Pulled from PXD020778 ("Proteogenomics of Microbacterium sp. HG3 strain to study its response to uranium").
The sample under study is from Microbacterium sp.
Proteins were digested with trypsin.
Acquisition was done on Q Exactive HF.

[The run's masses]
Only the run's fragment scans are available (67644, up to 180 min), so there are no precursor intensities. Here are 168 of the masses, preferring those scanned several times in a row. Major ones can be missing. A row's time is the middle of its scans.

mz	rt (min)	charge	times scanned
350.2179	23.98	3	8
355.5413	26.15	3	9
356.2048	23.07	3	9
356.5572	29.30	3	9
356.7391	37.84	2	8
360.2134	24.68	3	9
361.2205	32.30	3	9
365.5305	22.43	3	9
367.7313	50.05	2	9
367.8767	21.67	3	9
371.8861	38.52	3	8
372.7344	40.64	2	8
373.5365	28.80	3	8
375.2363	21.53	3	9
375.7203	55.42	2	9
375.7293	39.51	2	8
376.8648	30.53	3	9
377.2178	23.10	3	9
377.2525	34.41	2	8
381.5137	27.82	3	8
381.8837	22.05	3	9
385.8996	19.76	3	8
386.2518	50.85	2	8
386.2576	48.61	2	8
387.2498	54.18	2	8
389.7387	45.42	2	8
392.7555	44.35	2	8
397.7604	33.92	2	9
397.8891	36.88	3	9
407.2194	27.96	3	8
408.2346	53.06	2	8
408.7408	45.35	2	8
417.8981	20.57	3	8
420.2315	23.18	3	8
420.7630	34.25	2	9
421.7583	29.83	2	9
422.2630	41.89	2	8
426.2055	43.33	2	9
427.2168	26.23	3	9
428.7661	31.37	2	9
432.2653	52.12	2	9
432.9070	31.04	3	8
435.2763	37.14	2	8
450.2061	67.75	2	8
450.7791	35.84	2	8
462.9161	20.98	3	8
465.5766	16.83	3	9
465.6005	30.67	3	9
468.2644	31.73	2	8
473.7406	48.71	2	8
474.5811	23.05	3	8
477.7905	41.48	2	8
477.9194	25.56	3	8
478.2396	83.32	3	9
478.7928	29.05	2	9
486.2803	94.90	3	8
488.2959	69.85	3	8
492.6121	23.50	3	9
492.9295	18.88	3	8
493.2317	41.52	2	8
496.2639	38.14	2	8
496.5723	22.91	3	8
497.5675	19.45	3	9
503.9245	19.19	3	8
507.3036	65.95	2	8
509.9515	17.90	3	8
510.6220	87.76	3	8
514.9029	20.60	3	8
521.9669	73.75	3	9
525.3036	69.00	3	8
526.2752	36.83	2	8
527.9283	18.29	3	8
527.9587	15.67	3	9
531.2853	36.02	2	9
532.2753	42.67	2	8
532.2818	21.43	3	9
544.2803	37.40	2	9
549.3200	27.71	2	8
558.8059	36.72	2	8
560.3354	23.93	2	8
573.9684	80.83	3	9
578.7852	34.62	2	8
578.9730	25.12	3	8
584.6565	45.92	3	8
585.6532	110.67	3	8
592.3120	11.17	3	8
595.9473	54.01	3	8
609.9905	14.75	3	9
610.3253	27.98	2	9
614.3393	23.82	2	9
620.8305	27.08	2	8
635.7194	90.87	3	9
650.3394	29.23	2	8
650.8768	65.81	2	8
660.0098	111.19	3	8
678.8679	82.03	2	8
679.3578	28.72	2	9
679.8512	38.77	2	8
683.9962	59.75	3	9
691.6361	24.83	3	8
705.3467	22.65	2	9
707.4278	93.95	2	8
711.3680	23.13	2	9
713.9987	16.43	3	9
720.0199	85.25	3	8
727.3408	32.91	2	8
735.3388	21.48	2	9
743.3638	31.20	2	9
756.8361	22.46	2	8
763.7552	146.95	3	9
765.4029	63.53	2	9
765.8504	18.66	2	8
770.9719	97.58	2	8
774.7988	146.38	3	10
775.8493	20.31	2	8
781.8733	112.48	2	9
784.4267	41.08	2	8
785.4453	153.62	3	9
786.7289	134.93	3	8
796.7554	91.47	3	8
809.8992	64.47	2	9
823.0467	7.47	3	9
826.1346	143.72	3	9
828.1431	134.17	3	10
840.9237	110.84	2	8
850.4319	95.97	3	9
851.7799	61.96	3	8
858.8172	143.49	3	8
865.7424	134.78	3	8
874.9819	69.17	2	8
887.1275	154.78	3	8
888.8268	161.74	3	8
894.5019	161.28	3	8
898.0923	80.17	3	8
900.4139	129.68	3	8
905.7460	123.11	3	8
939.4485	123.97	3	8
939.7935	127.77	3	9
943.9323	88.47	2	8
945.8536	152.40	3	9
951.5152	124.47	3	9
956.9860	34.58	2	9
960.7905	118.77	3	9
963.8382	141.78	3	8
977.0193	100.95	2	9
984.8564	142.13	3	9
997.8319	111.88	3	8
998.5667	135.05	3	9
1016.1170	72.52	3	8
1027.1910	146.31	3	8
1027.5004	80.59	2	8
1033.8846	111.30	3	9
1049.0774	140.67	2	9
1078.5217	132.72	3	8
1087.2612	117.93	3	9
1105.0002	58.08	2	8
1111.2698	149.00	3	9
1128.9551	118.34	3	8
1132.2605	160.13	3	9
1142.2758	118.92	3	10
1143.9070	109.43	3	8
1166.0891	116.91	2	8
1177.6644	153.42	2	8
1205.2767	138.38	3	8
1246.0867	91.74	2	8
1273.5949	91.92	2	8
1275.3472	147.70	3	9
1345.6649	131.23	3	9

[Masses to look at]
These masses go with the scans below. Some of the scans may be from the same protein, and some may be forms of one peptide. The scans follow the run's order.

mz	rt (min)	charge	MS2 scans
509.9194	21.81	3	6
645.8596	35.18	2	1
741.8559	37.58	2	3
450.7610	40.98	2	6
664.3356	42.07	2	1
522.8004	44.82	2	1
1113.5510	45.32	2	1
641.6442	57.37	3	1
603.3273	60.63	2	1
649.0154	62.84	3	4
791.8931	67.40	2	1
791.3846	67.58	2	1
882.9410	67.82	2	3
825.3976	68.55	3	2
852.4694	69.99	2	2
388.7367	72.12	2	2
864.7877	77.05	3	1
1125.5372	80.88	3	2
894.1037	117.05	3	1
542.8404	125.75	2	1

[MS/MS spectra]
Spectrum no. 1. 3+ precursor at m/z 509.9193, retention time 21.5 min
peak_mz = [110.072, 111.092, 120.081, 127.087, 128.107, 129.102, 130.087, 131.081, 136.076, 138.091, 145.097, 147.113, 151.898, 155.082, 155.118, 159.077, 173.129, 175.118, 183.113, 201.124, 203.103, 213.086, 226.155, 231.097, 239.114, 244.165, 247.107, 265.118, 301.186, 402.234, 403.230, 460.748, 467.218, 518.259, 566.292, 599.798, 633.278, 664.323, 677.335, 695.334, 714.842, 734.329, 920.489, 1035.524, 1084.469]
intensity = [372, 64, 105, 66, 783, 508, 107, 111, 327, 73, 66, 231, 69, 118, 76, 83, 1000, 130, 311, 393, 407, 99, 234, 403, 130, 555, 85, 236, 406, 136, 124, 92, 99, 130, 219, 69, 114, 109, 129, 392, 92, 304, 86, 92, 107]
Top candidate: VTEYDGRGTFTGPK 99%
Interpreted peaks:
m/z 120.081: imm(F)
m/z 127.087: int. GP-CO
m/z 129.102: y1-H2O
m/z 130.087: y1-NH3
m/z 131.081: int. GT-CO
m/z 136.076: imm(Y)
m/z 147.113: y1
m/z 155.082: int. GP
m/z 159.077: int. GT
m/z 173.129: a2
m/z 183.113: b2-H2O
m/z 201.124: b2
m/z 203.103: int. TE-CO
m/z 213.086: int. TE-H2O
m/z 226.155: y2-H2O
m/z 231.097: int. TE
m/z 244.165: y2
m/z 301.186: y3
m/z 402.234: y4
m/z 460.748: y9^2
m/z 518.259: y10^2
m/z 599.798: y11^2
m/z 664.323: y12^2
m/z 714.842: y13^2
m/z 920.489: y9
m/z 1035.524: y10

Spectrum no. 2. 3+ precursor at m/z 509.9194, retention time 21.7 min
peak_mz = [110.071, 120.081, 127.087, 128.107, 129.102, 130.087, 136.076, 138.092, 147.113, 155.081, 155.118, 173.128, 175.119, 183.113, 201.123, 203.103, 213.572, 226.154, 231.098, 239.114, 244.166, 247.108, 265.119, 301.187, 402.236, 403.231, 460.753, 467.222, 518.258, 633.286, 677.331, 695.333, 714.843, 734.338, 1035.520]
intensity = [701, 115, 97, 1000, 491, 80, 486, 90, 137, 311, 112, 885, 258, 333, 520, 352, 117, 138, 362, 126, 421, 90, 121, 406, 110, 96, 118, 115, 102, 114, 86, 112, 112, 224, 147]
The same precursor as scan 1 and at about the same time. Shared peaks include scan 1's y1, y2, y3, y4, y9^2, y10, y10^2 and y13^2.
Top candidate: VTEYDGRGTFTGPK 99%
Interpreted peaks:
m/z 120.081: imm(F)
m/z 127.087: int. GP-CO
m/z 129.102: y1-H2O
m/z 130.087: y1-NH3
m/z 136.076: imm(Y)
m/z 147.113: y1
m/z 155.081: int. GP
m/z 173.128: a2
m/z 183.113: b2-H2O
m/z 201.123: b2
m/z 203.103: int. TE-CO
m/z 226.154: y2-H2O
m/z 231.098: int. TE
m/z 244.166: y2
m/z 301.187: y3
m/z 402.236: y4
m/z 460.753: y9^2
m/z 518.258: y10^2
m/z 714.843: y13^2
m/z 1035.520: y10

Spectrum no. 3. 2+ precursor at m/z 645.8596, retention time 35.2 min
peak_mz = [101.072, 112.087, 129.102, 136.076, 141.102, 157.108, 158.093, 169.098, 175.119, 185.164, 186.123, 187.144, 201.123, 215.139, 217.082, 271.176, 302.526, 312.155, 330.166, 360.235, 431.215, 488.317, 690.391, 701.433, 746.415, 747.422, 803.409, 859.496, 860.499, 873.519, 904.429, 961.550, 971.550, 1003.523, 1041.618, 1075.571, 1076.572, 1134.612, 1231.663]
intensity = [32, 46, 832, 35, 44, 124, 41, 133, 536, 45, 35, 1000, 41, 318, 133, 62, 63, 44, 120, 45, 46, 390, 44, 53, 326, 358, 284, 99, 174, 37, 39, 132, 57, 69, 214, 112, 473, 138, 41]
Top candidate: RYSAPIDTVIR 85%; else RYSAPIDTVLR 10%
The I/L forms fit the peaks equally well.
From: GNAT family N-acetyltransferase (NMQ05_11190, A0ACD4B2B8, Microbacterium maritypicum)
Interpreted peaks, assuming the first:
m/z 112.087: imm(R-NH3)
m/z 136.076: imm(Y)
m/z 157.108: y1-H2O
m/z 158.093: y1-NH3
m/z 175.119: y1
m/z 271.176: y2-NH3
m/z 488.317: y4
m/z 803.409: b7
m/z 971.550: y9
m/z 1003.523: b9
m/z 1134.612: y10
Likely interfering peptide: TLDTLGSLEGKR (2+), giving b2 215.139, b3 330.166, y3 360.235, b4 431.215, y7 746.415, y8 859.496, y10 1075.571

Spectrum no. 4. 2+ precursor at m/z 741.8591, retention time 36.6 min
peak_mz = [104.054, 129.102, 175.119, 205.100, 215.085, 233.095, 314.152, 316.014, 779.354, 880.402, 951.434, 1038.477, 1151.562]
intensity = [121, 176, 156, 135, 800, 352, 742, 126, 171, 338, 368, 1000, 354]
Top candidate: MTVLSATTEGDTTR 99%
Interpreted peaks:
m/z 104.054: imm(M)
m/z 175.119: y1
m/z 205.100: a2
m/z 215.085: b2-H2O
m/z 233.095: b2
m/z 314.152: b3-H2O
m/z 779.354: y7
m/z 880.402: y8
m/z 951.434: y9
m/z 1038.477: y10
m/z 1151.562: y11

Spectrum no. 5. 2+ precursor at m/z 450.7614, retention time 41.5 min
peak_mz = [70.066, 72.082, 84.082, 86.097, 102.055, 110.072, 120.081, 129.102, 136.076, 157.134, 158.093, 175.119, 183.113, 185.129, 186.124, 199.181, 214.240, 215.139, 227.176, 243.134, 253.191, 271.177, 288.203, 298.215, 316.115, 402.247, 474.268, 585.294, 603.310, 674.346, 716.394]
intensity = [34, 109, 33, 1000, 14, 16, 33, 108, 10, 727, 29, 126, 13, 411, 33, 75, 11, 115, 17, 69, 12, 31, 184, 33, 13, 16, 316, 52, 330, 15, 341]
Top candidate: ALLEGELR 99%
From: GNAT family N-acetyltransferase (NMQ05_11190, A0ACD4B2B8, Microbacterium maritypicum)
Interpreted peaks:
m/z 86.097: imm(L/I)
m/z 102.055: imm(E)
m/z 157.134: a2
m/z 158.093: y1-NH3
m/z 175.119: y1
m/z 185.129: b2
m/z 199.181: int. LL-CO
m/z 215.139: int. LE-CO
m/z 227.176: int. LL
m/z 243.134: int. LE
m/z 271.177: y2-NH3
m/z 288.203: y2
m/z 298.215: b3
m/z 316.115: int. EGE
m/z 474.268: y4
m/z 585.294: y5-H2O
m/z 603.310: y5
m/z 716.394: y6

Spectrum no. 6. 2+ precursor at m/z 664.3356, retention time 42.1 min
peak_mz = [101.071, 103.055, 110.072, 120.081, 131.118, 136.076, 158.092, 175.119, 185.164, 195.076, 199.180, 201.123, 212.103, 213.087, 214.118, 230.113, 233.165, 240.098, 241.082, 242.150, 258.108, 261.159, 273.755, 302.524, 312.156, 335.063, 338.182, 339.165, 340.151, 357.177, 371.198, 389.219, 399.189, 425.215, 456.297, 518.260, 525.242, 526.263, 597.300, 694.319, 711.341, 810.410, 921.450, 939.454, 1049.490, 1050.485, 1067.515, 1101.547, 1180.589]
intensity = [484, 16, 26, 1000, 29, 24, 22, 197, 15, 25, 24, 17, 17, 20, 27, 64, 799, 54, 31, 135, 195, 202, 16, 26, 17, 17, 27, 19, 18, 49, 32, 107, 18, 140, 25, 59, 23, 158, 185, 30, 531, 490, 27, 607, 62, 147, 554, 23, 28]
Top candidate: FLQEVNATSYR 99%
Interpreted peaks:
m/z 101.071: imm(Q)
m/z 120.081: imm(F)
m/z 136.076: imm(Y)
m/z 158.092: y1-NH3
m/z 175.119: y1
m/z 214.118: int. VN
m/z 230.113: int. QE-CO
m/z 233.165: a2
m/z 240.098: int. QE-H2O
m/z 242.150: int. LQ
m/z 258.108: int. QE
m/z 261.159: b2
m/z 338.182: y2
m/z 339.165: int. QEV-H2O
m/z 357.177: int. QEV
m/z 389.219: b3
m/z 425.215: y3
m/z 518.260: b4
m/z 526.263: y4
m/z 597.300: y5
m/z 694.319: y6-NH3
m/z 711.341: y6
m/z 810.410: y7
m/z 921.450: y8-H2O
m/z 939.454: y8
m/z 1050.485: y9-NH3
m/z 1067.515: y9
m/z 1180.589: y10

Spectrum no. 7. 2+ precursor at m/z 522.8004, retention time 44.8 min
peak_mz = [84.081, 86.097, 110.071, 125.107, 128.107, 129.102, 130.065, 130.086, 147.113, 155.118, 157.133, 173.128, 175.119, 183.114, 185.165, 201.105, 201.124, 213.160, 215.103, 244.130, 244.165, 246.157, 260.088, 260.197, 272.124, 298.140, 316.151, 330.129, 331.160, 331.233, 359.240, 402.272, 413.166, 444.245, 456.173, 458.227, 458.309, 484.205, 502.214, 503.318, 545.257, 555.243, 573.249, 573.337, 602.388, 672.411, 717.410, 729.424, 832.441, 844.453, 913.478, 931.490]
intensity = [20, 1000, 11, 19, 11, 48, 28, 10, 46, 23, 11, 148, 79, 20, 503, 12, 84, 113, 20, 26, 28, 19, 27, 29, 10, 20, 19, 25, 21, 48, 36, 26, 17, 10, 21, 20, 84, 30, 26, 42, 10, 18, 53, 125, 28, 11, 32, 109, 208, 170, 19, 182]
Top candidate: LVDDVTAAIK 99%
From: Sugar ABC transporter substrate-binding protein (MLI01_03490, A0A4Y4B5H9, Microbacterium maritypicum)
Interpreted peaks:
m/z 84.081: imm(K-NH3)
m/z 86.097: imm(L/I)
m/z 129.102: y1-H2O
m/z 130.086: y1-NH3
m/z 147.113: y1
m/z 185.165: a2
m/z 213.160: b2
m/z 215.103: int. VD
m/z 244.130: int. TAA
m/z 260.197: y2
m/z 330.129: int. VDD
m/z 331.233: y3
m/z 402.272: y4
m/z 503.318: y5
m/z 602.388: y6
m/z 717.410: y7
m/z 832.441: y8
Likely interfering peptide: LSDGVDVLAR (2+), giving y1 175.119, b2 201.124, y2 246.157, b3 316.151, y3 359.240, y4 458.309, y5 573.337, y7 729.424, y8 844.453, y9 931.490

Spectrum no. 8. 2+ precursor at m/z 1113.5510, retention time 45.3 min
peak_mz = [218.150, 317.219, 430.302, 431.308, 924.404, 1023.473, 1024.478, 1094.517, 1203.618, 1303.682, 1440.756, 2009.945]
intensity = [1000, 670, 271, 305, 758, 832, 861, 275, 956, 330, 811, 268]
Top candidate: AGGELTEEHVAETQSAADLVAK 90%
Interpreted peaks:
m/z 218.150: y2
m/z 317.219: y3
m/z 430.302: y4
m/z 924.404: b9
m/z 1023.473: b10
m/z 1024.478: b10 iso1
m/z 1094.517: b11
m/z 1203.618: y12

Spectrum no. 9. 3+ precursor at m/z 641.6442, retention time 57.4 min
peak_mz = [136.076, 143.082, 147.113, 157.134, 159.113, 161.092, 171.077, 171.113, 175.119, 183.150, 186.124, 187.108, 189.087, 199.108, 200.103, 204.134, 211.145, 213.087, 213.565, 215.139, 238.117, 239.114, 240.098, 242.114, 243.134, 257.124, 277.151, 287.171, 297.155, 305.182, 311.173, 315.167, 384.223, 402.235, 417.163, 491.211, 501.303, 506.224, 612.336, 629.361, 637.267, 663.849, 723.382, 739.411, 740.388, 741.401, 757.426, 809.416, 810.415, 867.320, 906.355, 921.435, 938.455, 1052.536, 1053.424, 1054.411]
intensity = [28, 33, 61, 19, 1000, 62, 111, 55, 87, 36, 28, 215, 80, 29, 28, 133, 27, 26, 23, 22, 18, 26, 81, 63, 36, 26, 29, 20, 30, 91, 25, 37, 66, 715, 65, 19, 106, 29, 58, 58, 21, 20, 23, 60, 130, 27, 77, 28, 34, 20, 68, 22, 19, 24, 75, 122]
Top candidate: SVDDMKDDFIQQVPTGK 99%
From: Sugar ABC transporter substrate-binding protein (MLI01_03490, A0A4Y4B5H9, Microbacterium maritypicum)
Interpreted peaks:
m/z 147.113: y1
m/z 159.113: a2
m/z 171.113: int. PT-CO
m/z 186.124: y2-H2O
m/z 187.108: b2
m/z 199.108: int. PT
m/z 204.134: y2
m/z 257.124: int. QQ
m/z 287.171: y3-H2O
m/z 305.182: y3
m/z 384.223: y4-H2O
m/z 402.235: y4
m/z 417.163: b4
m/z 491.211: int. DDFI
m/z 501.303: y5
m/z 506.224: int. KDDF
m/z 612.336: y6-NH3
m/z 629.361: y6
m/z 739.411: y7-H2O
m/z 740.388: y7-NH3
m/z 757.426: y7
m/z 906.355: b8
m/z 1053.424: b9

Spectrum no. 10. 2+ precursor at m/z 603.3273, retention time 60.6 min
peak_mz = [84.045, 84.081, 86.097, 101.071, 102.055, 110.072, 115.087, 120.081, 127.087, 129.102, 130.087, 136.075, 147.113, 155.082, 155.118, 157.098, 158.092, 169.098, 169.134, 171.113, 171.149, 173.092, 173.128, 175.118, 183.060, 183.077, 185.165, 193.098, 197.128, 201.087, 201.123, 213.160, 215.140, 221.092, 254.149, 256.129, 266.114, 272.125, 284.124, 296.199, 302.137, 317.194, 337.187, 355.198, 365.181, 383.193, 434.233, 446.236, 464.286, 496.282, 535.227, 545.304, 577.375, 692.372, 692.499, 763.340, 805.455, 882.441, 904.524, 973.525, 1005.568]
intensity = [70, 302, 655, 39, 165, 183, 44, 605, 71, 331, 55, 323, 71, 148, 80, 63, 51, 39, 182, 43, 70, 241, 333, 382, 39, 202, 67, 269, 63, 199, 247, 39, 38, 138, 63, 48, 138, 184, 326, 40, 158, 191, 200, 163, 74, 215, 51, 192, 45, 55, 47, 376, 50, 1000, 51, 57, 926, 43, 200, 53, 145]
Top candidate: EATVLFVEAAR 90%
Interpreted peaks:
m/z 84.045: imm(E-H2O)
m/z 86.097: imm(L/I)
m/z 102.055: a1
m/z 120.081: imm(F)
m/z 158.092: y1-NH3
m/z 173.092: a2
m/z 173.128: int. TV-CO
m/z 175.118: y1
m/z 183.077: b2-H2O
m/z 185.165: int. VL-CO
m/z 201.087: b2
m/z 201.123: int. TV
m/z 213.160: int. VL
m/z 272.125: int. EAA
m/z 284.124: b3-H2O
m/z 302.137: b3
m/z 317.194: y3
m/z 383.193: b4-H2O
m/z 446.236: y4
m/z 496.282: b5-H2O
m/z 545.304: y5
m/z 692.372: y6
m/z 805.455: y7
m/z 904.524: y8
m/z 1005.568: y9

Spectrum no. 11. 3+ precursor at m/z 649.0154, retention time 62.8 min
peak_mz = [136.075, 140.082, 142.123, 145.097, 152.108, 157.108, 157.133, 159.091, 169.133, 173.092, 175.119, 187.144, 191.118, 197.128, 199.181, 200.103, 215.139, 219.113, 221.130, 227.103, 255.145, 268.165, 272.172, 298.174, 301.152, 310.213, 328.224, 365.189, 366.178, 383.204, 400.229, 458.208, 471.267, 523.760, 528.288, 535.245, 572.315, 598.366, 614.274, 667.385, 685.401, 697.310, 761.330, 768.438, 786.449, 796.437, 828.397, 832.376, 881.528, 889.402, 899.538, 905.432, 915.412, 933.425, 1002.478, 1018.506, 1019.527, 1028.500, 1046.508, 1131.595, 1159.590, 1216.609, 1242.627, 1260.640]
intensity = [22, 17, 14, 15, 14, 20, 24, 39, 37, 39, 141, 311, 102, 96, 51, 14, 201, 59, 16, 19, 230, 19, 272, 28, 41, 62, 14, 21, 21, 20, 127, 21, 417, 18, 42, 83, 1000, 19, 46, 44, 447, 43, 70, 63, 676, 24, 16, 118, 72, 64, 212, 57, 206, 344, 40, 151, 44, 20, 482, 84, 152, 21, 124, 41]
Top candidate: FAC(cam)RPEATLLTLTAQPR 99%
Interpreted peaks:
m/z 145.097: int. AT-CO
m/z 157.108: y1-H2O
m/z 173.092: int. AT
m/z 175.119: y1
m/z 187.144: int. TL-CO
m/z 191.118: a2
m/z 197.128: int. TL-H2O
m/z 200.103: int. AQ
m/z 215.139: int. TL
m/z 219.113: b2
m/z 227.103: int. PE
m/z 255.145: y2-NH3
m/z 272.172: y2
m/z 301.152: int. TAQ
m/z 310.213: int. TLL-H2O
m/z 328.224: int. TLL
m/z 383.204: y3-NH3
m/z 400.229: y3
m/z 458.208: b8-H2O^2
m/z 471.267: y4
m/z 523.760: b9^2
m/z 535.245: b4
m/z 572.315: y5
m/z 667.385: y6-H2O
m/z 685.401: y6
m/z 768.438: y7-H2O
m/z 786.449: y7
m/z 832.376: b7
m/z 881.528: y8-H2O
m/z 899.538: y8
m/z 905.432: a8
m/z 915.412: b8-H2O
m/z 933.425: b8
m/z 1018.506: a9
m/z 1028.500: b9-H2O
m/z 1046.508: b9
m/z 1131.595: a10
m/z 1159.590: b10
m/z 1242.627: b11-H2O
m/z 1260.640: b11

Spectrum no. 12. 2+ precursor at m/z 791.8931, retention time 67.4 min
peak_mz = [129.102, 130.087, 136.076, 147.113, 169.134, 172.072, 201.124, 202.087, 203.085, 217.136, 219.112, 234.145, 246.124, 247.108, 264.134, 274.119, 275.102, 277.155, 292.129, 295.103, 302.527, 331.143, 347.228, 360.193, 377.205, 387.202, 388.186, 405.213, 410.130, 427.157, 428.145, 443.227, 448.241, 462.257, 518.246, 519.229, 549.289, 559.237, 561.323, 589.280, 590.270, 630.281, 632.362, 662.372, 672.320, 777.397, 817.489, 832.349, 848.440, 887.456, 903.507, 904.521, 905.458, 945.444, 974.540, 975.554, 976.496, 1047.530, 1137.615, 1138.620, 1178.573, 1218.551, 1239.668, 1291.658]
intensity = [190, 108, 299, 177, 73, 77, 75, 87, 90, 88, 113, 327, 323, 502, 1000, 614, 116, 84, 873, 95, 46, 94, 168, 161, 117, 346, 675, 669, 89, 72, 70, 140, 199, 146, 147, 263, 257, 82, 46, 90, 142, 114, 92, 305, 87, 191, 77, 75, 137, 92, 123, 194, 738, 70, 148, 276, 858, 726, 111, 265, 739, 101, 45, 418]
Top candidate: QYIMAAGADLSDISK 99%
Interpreted peaks:
m/z 129.102: y1-H2O
m/z 130.087: y1-NH3
m/z 136.076: imm(Y)
m/z 147.113: y1
m/z 201.124: int. LS
m/z 203.085: int. MA
m/z 234.145: y2
m/z 264.134: a2
m/z 274.119: b2-H2O
m/z 275.102: b2-NH3
m/z 277.155: int. YI
m/z 292.129: b2
m/z 331.143: int. MAAG
m/z 347.228: y3
m/z 387.202: b3-H2O
m/z 388.186: b3-NH3
m/z 405.213: b3
m/z 462.257: y4
m/z 518.246: b4-H2O
m/z 519.229: b4-NH3
m/z 549.289: y5
m/z 589.280: b5-H2O
m/z 590.270: b5-NH3
m/z 662.372: y6
m/z 777.397: y7
m/z 848.440: y8
m/z 887.456: y9-H2O
m/z 905.458: y9
m/z 976.496: y10
m/z 1047.530: y11
m/z 1178.573: y12
m/z 1218.551: b12-H2O
m/z 1291.658: y13

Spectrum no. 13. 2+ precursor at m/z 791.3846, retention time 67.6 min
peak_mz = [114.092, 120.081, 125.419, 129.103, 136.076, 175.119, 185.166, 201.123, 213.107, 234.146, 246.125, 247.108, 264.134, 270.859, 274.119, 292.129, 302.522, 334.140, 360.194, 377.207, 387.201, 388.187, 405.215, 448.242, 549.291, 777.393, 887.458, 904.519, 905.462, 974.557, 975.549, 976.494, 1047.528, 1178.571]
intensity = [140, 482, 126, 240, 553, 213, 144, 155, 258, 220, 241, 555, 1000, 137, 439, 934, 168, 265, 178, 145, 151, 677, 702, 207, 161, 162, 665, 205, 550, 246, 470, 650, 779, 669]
Relative to scan 12, this peptide measures about 1.02 Da lighter. Recurring here: scan 12's y2, y5, y7, y9, y10 and y11.
Top candidate: (pyro)-QYIM(ox)AAGADLSDISK 90%
Interpreted peaks:
m/z 129.103: y1-H2O
m/z 136.076: imm(Y)
m/z 234.146: y2
m/z 247.108: a2
m/z 360.194: a3
m/z 388.187: b3
m/z 549.291: y5
m/z 777.393: y7
m/z 887.458: y9-H2O
m/z 905.462: y9
m/z 976.494: y10
m/z 1047.528: y11

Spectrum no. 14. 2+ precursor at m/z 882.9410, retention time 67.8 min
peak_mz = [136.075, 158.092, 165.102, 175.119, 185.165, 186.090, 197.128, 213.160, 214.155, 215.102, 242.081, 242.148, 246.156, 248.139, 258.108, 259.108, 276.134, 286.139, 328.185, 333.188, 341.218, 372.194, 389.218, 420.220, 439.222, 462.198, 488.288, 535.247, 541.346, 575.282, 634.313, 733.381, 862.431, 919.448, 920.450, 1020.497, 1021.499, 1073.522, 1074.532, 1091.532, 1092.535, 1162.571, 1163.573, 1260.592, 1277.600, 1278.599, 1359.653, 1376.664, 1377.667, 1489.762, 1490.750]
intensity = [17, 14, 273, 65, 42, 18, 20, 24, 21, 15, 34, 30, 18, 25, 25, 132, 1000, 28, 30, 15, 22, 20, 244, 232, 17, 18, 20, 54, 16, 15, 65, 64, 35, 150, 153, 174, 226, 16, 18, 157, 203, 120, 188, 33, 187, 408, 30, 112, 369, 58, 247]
Top candidate: FQIVDAATGEVVDSSAR 99%
Interpreted peaks:
m/z 158.092: y1-NH3
m/z 175.119: y1
m/z 185.165: int. IV-CO
m/z 213.160: int. IV
m/z 214.155: int. QI-CO
m/z 215.102: int. VD
m/z 242.148: int. QI
m/z 246.156: y2
m/z 248.139: a2
m/z 258.108: int. DAA
m/z 259.108: b2-NH3
m/z 276.134: b2
m/z 286.139: int. VDA
m/z 328.185: int. IVD
m/z 333.188: y3
m/z 341.218: int. QIV
m/z 372.194: b3-NH3
m/z 389.218: b3
m/z 420.220: y4
m/z 488.288: b4
m/z 535.247: y5
m/z 634.313: y6
m/z 733.381: y7
m/z 862.431: y8
m/z 919.448: y9
m/z 920.450: y9 iso1
m/z 1020.497: y10
m/z 1073.522: y11-H2O
m/z 1074.532: y11-H2O iso1
m/z 1091.532: y11
m/z 1092.535: y11 iso1
m/z 1162.571: y12
m/z 1277.600: y13
m/z 1376.664: y14
m/z 1489.762: y15

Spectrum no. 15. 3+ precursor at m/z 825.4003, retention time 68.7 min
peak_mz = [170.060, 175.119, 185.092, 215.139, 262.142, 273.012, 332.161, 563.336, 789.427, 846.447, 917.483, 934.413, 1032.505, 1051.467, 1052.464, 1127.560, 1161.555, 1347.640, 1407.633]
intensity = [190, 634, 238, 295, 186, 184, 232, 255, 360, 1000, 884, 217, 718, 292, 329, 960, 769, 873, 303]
Top candidate: REHGFGSGSLVWEDAGPEAVAFR 90%
Interpreted peaks:
m/z 175.119: y1
m/z 563.336: y5
m/z 789.427: y7
m/z 846.447: y8
m/z 917.483: y9
m/z 1032.505: y10
m/z 1127.560: b11
m/z 1161.555: y11
m/z 1347.640: y12

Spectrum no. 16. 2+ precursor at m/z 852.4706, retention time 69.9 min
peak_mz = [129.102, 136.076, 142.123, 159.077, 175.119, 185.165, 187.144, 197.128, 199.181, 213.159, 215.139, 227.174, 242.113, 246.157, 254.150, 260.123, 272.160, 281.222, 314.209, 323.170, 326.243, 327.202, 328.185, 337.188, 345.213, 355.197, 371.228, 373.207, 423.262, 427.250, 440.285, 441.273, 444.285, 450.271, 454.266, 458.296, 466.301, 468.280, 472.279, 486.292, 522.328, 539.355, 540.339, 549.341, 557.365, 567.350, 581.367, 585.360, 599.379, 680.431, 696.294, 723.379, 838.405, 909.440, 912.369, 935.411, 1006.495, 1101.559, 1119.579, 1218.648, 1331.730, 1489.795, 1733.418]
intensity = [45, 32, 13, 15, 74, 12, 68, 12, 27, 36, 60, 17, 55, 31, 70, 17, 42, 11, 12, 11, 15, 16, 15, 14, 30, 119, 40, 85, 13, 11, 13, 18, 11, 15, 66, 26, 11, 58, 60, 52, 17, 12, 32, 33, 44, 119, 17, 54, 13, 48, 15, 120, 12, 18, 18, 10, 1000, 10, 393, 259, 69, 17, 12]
Top candidate: LTGTLVLPADTAYAAAR 99%
Interpreted peaks:
m/z 136.076: imm(Y)
m/z 159.077: int. TG
m/z 175.119: y1
m/z 185.165: int. LV-CO
m/z 187.144: a2
m/z 197.128: b2-H2O
m/z 213.159: int. LV
m/z 215.139: b2
m/z 242.113: int. TGT-H2O
m/z 246.157: y2
m/z 254.150: b3-H2O
m/z 260.123: int. TGT
m/z 272.160: b3
m/z 314.209: int. TLV
m/z 326.243: int. LVL
m/z 345.213: a4
m/z 355.197: b4-H2O
m/z 371.228: int. GTLV
m/z 373.207: b4
m/z 458.296: a5
m/z 468.280: b5-H2O
m/z 486.292: b5
m/z 557.365: a6
m/z 567.350: b6-H2O
m/z 585.360: b6
m/z 680.431: b7-H2O
m/z 723.379: y7
m/z 838.405: y8
m/z 909.440: y9
m/z 1006.495: y10
m/z 1101.559: y11-H2O
m/z 1119.579: y11
m/z 1218.648: y12
m/z 1331.730: y13
m/z 1489.795: y15

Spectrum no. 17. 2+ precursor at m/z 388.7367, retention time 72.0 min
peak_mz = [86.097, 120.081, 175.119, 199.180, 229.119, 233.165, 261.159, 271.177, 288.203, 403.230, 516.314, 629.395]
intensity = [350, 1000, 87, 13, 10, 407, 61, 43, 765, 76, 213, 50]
Top candidate: none found

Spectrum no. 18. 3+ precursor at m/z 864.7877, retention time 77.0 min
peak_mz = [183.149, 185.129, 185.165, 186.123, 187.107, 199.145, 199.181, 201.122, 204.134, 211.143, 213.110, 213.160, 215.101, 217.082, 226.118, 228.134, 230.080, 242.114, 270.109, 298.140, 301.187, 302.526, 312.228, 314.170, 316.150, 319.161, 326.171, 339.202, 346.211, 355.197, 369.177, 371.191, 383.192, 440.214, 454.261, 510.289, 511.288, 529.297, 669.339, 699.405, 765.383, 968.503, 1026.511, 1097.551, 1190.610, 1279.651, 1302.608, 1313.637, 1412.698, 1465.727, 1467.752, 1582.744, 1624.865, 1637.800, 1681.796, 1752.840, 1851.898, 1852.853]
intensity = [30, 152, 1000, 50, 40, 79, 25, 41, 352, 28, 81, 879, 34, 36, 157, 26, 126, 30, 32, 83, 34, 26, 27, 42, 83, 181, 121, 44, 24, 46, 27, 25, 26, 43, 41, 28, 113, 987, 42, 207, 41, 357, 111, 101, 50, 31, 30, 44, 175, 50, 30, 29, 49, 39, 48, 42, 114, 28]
Top candidate: IVVDTAGELAADRALEPGDGIPLDGK 90%
Interpreted peaks:
m/z 183.149: int. IP-CO
m/z 185.129: int. LA
m/z 185.165: a2
m/z 186.123: y2-H2O
m/z 187.107: y2-NH3
m/z 199.145: int. VV
m/z 204.134: y2
m/z 211.143: int. IP
m/z 213.160: b2
m/z 215.101: int. VD
m/z 217.082: int. DT
m/z 270.109: int. PGD
m/z 298.140: int. VDT-H2O
m/z 312.228: b3
m/z 314.170: int. VVD
m/z 316.150: int. VDT
m/z 319.161: y3
m/z 326.171: int. PLD
m/z 371.191: int. AGEL
m/z 383.192: int. DGIP
m/z 440.214: int. PGDGI
m/z 510.289: b5-H2O
m/z 511.288: y5-H2O
m/z 529.297: y5
m/z 699.405: y7
m/z 968.503: y10
m/z 1097.551: y11
m/z 1190.610: y24^2
m/z 1624.865: b16

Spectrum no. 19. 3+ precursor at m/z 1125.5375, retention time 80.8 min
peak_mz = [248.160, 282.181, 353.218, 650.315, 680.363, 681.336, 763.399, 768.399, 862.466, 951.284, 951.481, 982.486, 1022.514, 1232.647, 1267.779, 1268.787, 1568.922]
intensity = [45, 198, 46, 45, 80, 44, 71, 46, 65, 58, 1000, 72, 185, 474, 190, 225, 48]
Top candidate: IVFSSSAAVYEGESGAGVDEDAPLAPSSPYATTK selected as M+1 60%
Interpreted peaks:
m/z 248.160: y2
m/z 282.181: int. APL
m/z 353.218: int. APLA
m/z 680.363: y6
m/z 763.399: b8
m/z 862.466: b9
m/z 951.481: y9
m/z 1022.514: y10
m/z 1232.647: y12

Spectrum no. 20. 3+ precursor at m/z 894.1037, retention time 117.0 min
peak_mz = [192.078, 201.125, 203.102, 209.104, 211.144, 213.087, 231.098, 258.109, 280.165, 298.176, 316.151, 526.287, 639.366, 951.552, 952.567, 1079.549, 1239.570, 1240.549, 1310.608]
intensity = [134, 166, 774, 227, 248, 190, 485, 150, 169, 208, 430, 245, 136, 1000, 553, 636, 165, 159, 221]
Top candidate: TEPISIDIWSDIAC(cam)PWC(cam)YIGKR 60%
From: DSBA oxidoreductase (MLI01_09070, A0A4Y4B5P3, Microbacterium maritypicum), if the peptide is right
Interpreted peaks:
m/z 203.102: a2
m/z 213.087: b2-H2O
m/z 231.098: b2
m/z 280.165: int. PIS-H2O
m/z 298.176: int. PIS
m/z 316.151: int. SID
m/z 526.287: int. PISID
m/z 1079.549: y8
m/z 1239.570: y9
m/z 1310.608: y10

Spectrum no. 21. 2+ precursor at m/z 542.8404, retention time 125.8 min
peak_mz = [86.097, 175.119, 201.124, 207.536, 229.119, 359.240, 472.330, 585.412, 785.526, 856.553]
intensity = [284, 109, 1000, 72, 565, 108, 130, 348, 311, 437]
Top candidate: DLASLILALR 99%
Interpreted peaks:
m/z 86.097: imm(L/I)
m/z 175.119: y1
m/z 201.124: a2
m/z 229.119: b2
m/z 359.240: y3
m/z 472.330: y4
m/z 585.412: y5
m/z 785.526: y7

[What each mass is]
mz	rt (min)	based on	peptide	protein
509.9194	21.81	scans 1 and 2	VTEYDGRGTFTGPK	-
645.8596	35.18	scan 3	RYSAPIDTVIR	GNAT family N-acetyltransferase (A0ACD4B2B8)
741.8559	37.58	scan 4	MTVLSATTEGDTTR	-
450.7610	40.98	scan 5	ALLEGELR	GNAT family N-acetyltransferase (A0ACD4B2B8)
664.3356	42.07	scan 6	FLQEVNATSYR	-
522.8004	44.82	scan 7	LVDDVTAAIK	Sugar ABC transporter substrate-binding protein (A0A4Y4B5H9)
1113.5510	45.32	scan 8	AGGELTEEHVAETQSAADLVAK	-
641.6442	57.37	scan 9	SVDDMKDDFIQQVPTGK	Sugar ABC transporter substrate-binding protein (A0A4Y4B5H9)
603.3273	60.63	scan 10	EATVLFVEAAR	-
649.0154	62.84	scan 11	FAC(cam)RPEATLLTLTAQPR	-
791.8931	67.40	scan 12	QYIMAAGADLSDISK	-
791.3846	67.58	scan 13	(pyro)-QYIM(ox)AAGADLSDISK	-
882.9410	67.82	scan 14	FQIVDAATGEVVDSSAR	-
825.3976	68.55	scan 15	REHGFGSGSLVWEDAGPEAVAFR	-
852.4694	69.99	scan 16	LTGTLVLPADTAYAAAR	-
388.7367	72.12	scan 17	unlabelled	-
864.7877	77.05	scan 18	IVVDTAGELAADRALEPGDGIPLDGK	-
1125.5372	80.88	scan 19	IVFSSSAAVYEGESGAGVDEDAPLAPSSPYATTK selected as M+1 (uncertain)	-
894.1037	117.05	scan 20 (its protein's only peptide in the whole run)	TEPISIDIWSDIAC(cam)PWC(cam)YIGKR (uncertain)	DSBA oxidoreductase (A0A4Y4B5P3), if the peptide is right (rests on one peptide)
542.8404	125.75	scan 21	DLASLILALR	-

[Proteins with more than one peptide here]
- Scans 3 and 5: 2 peptides of GNAT family N-acetyltransferase (NMQ05_11190, A0ACD4B2B8, Microbacterium maritypicum). These scans cover residues 125-132 and 337-347 of its 434 residues.
- Scans 7 and 9: 2 peptides of Sugar ABC transporter substrate-binding protein (MLI01_03490, A0A4Y4B5H9, Microbacterium maritypicum). These scans cover residues 76-92 and 393-402 of its 402 residues.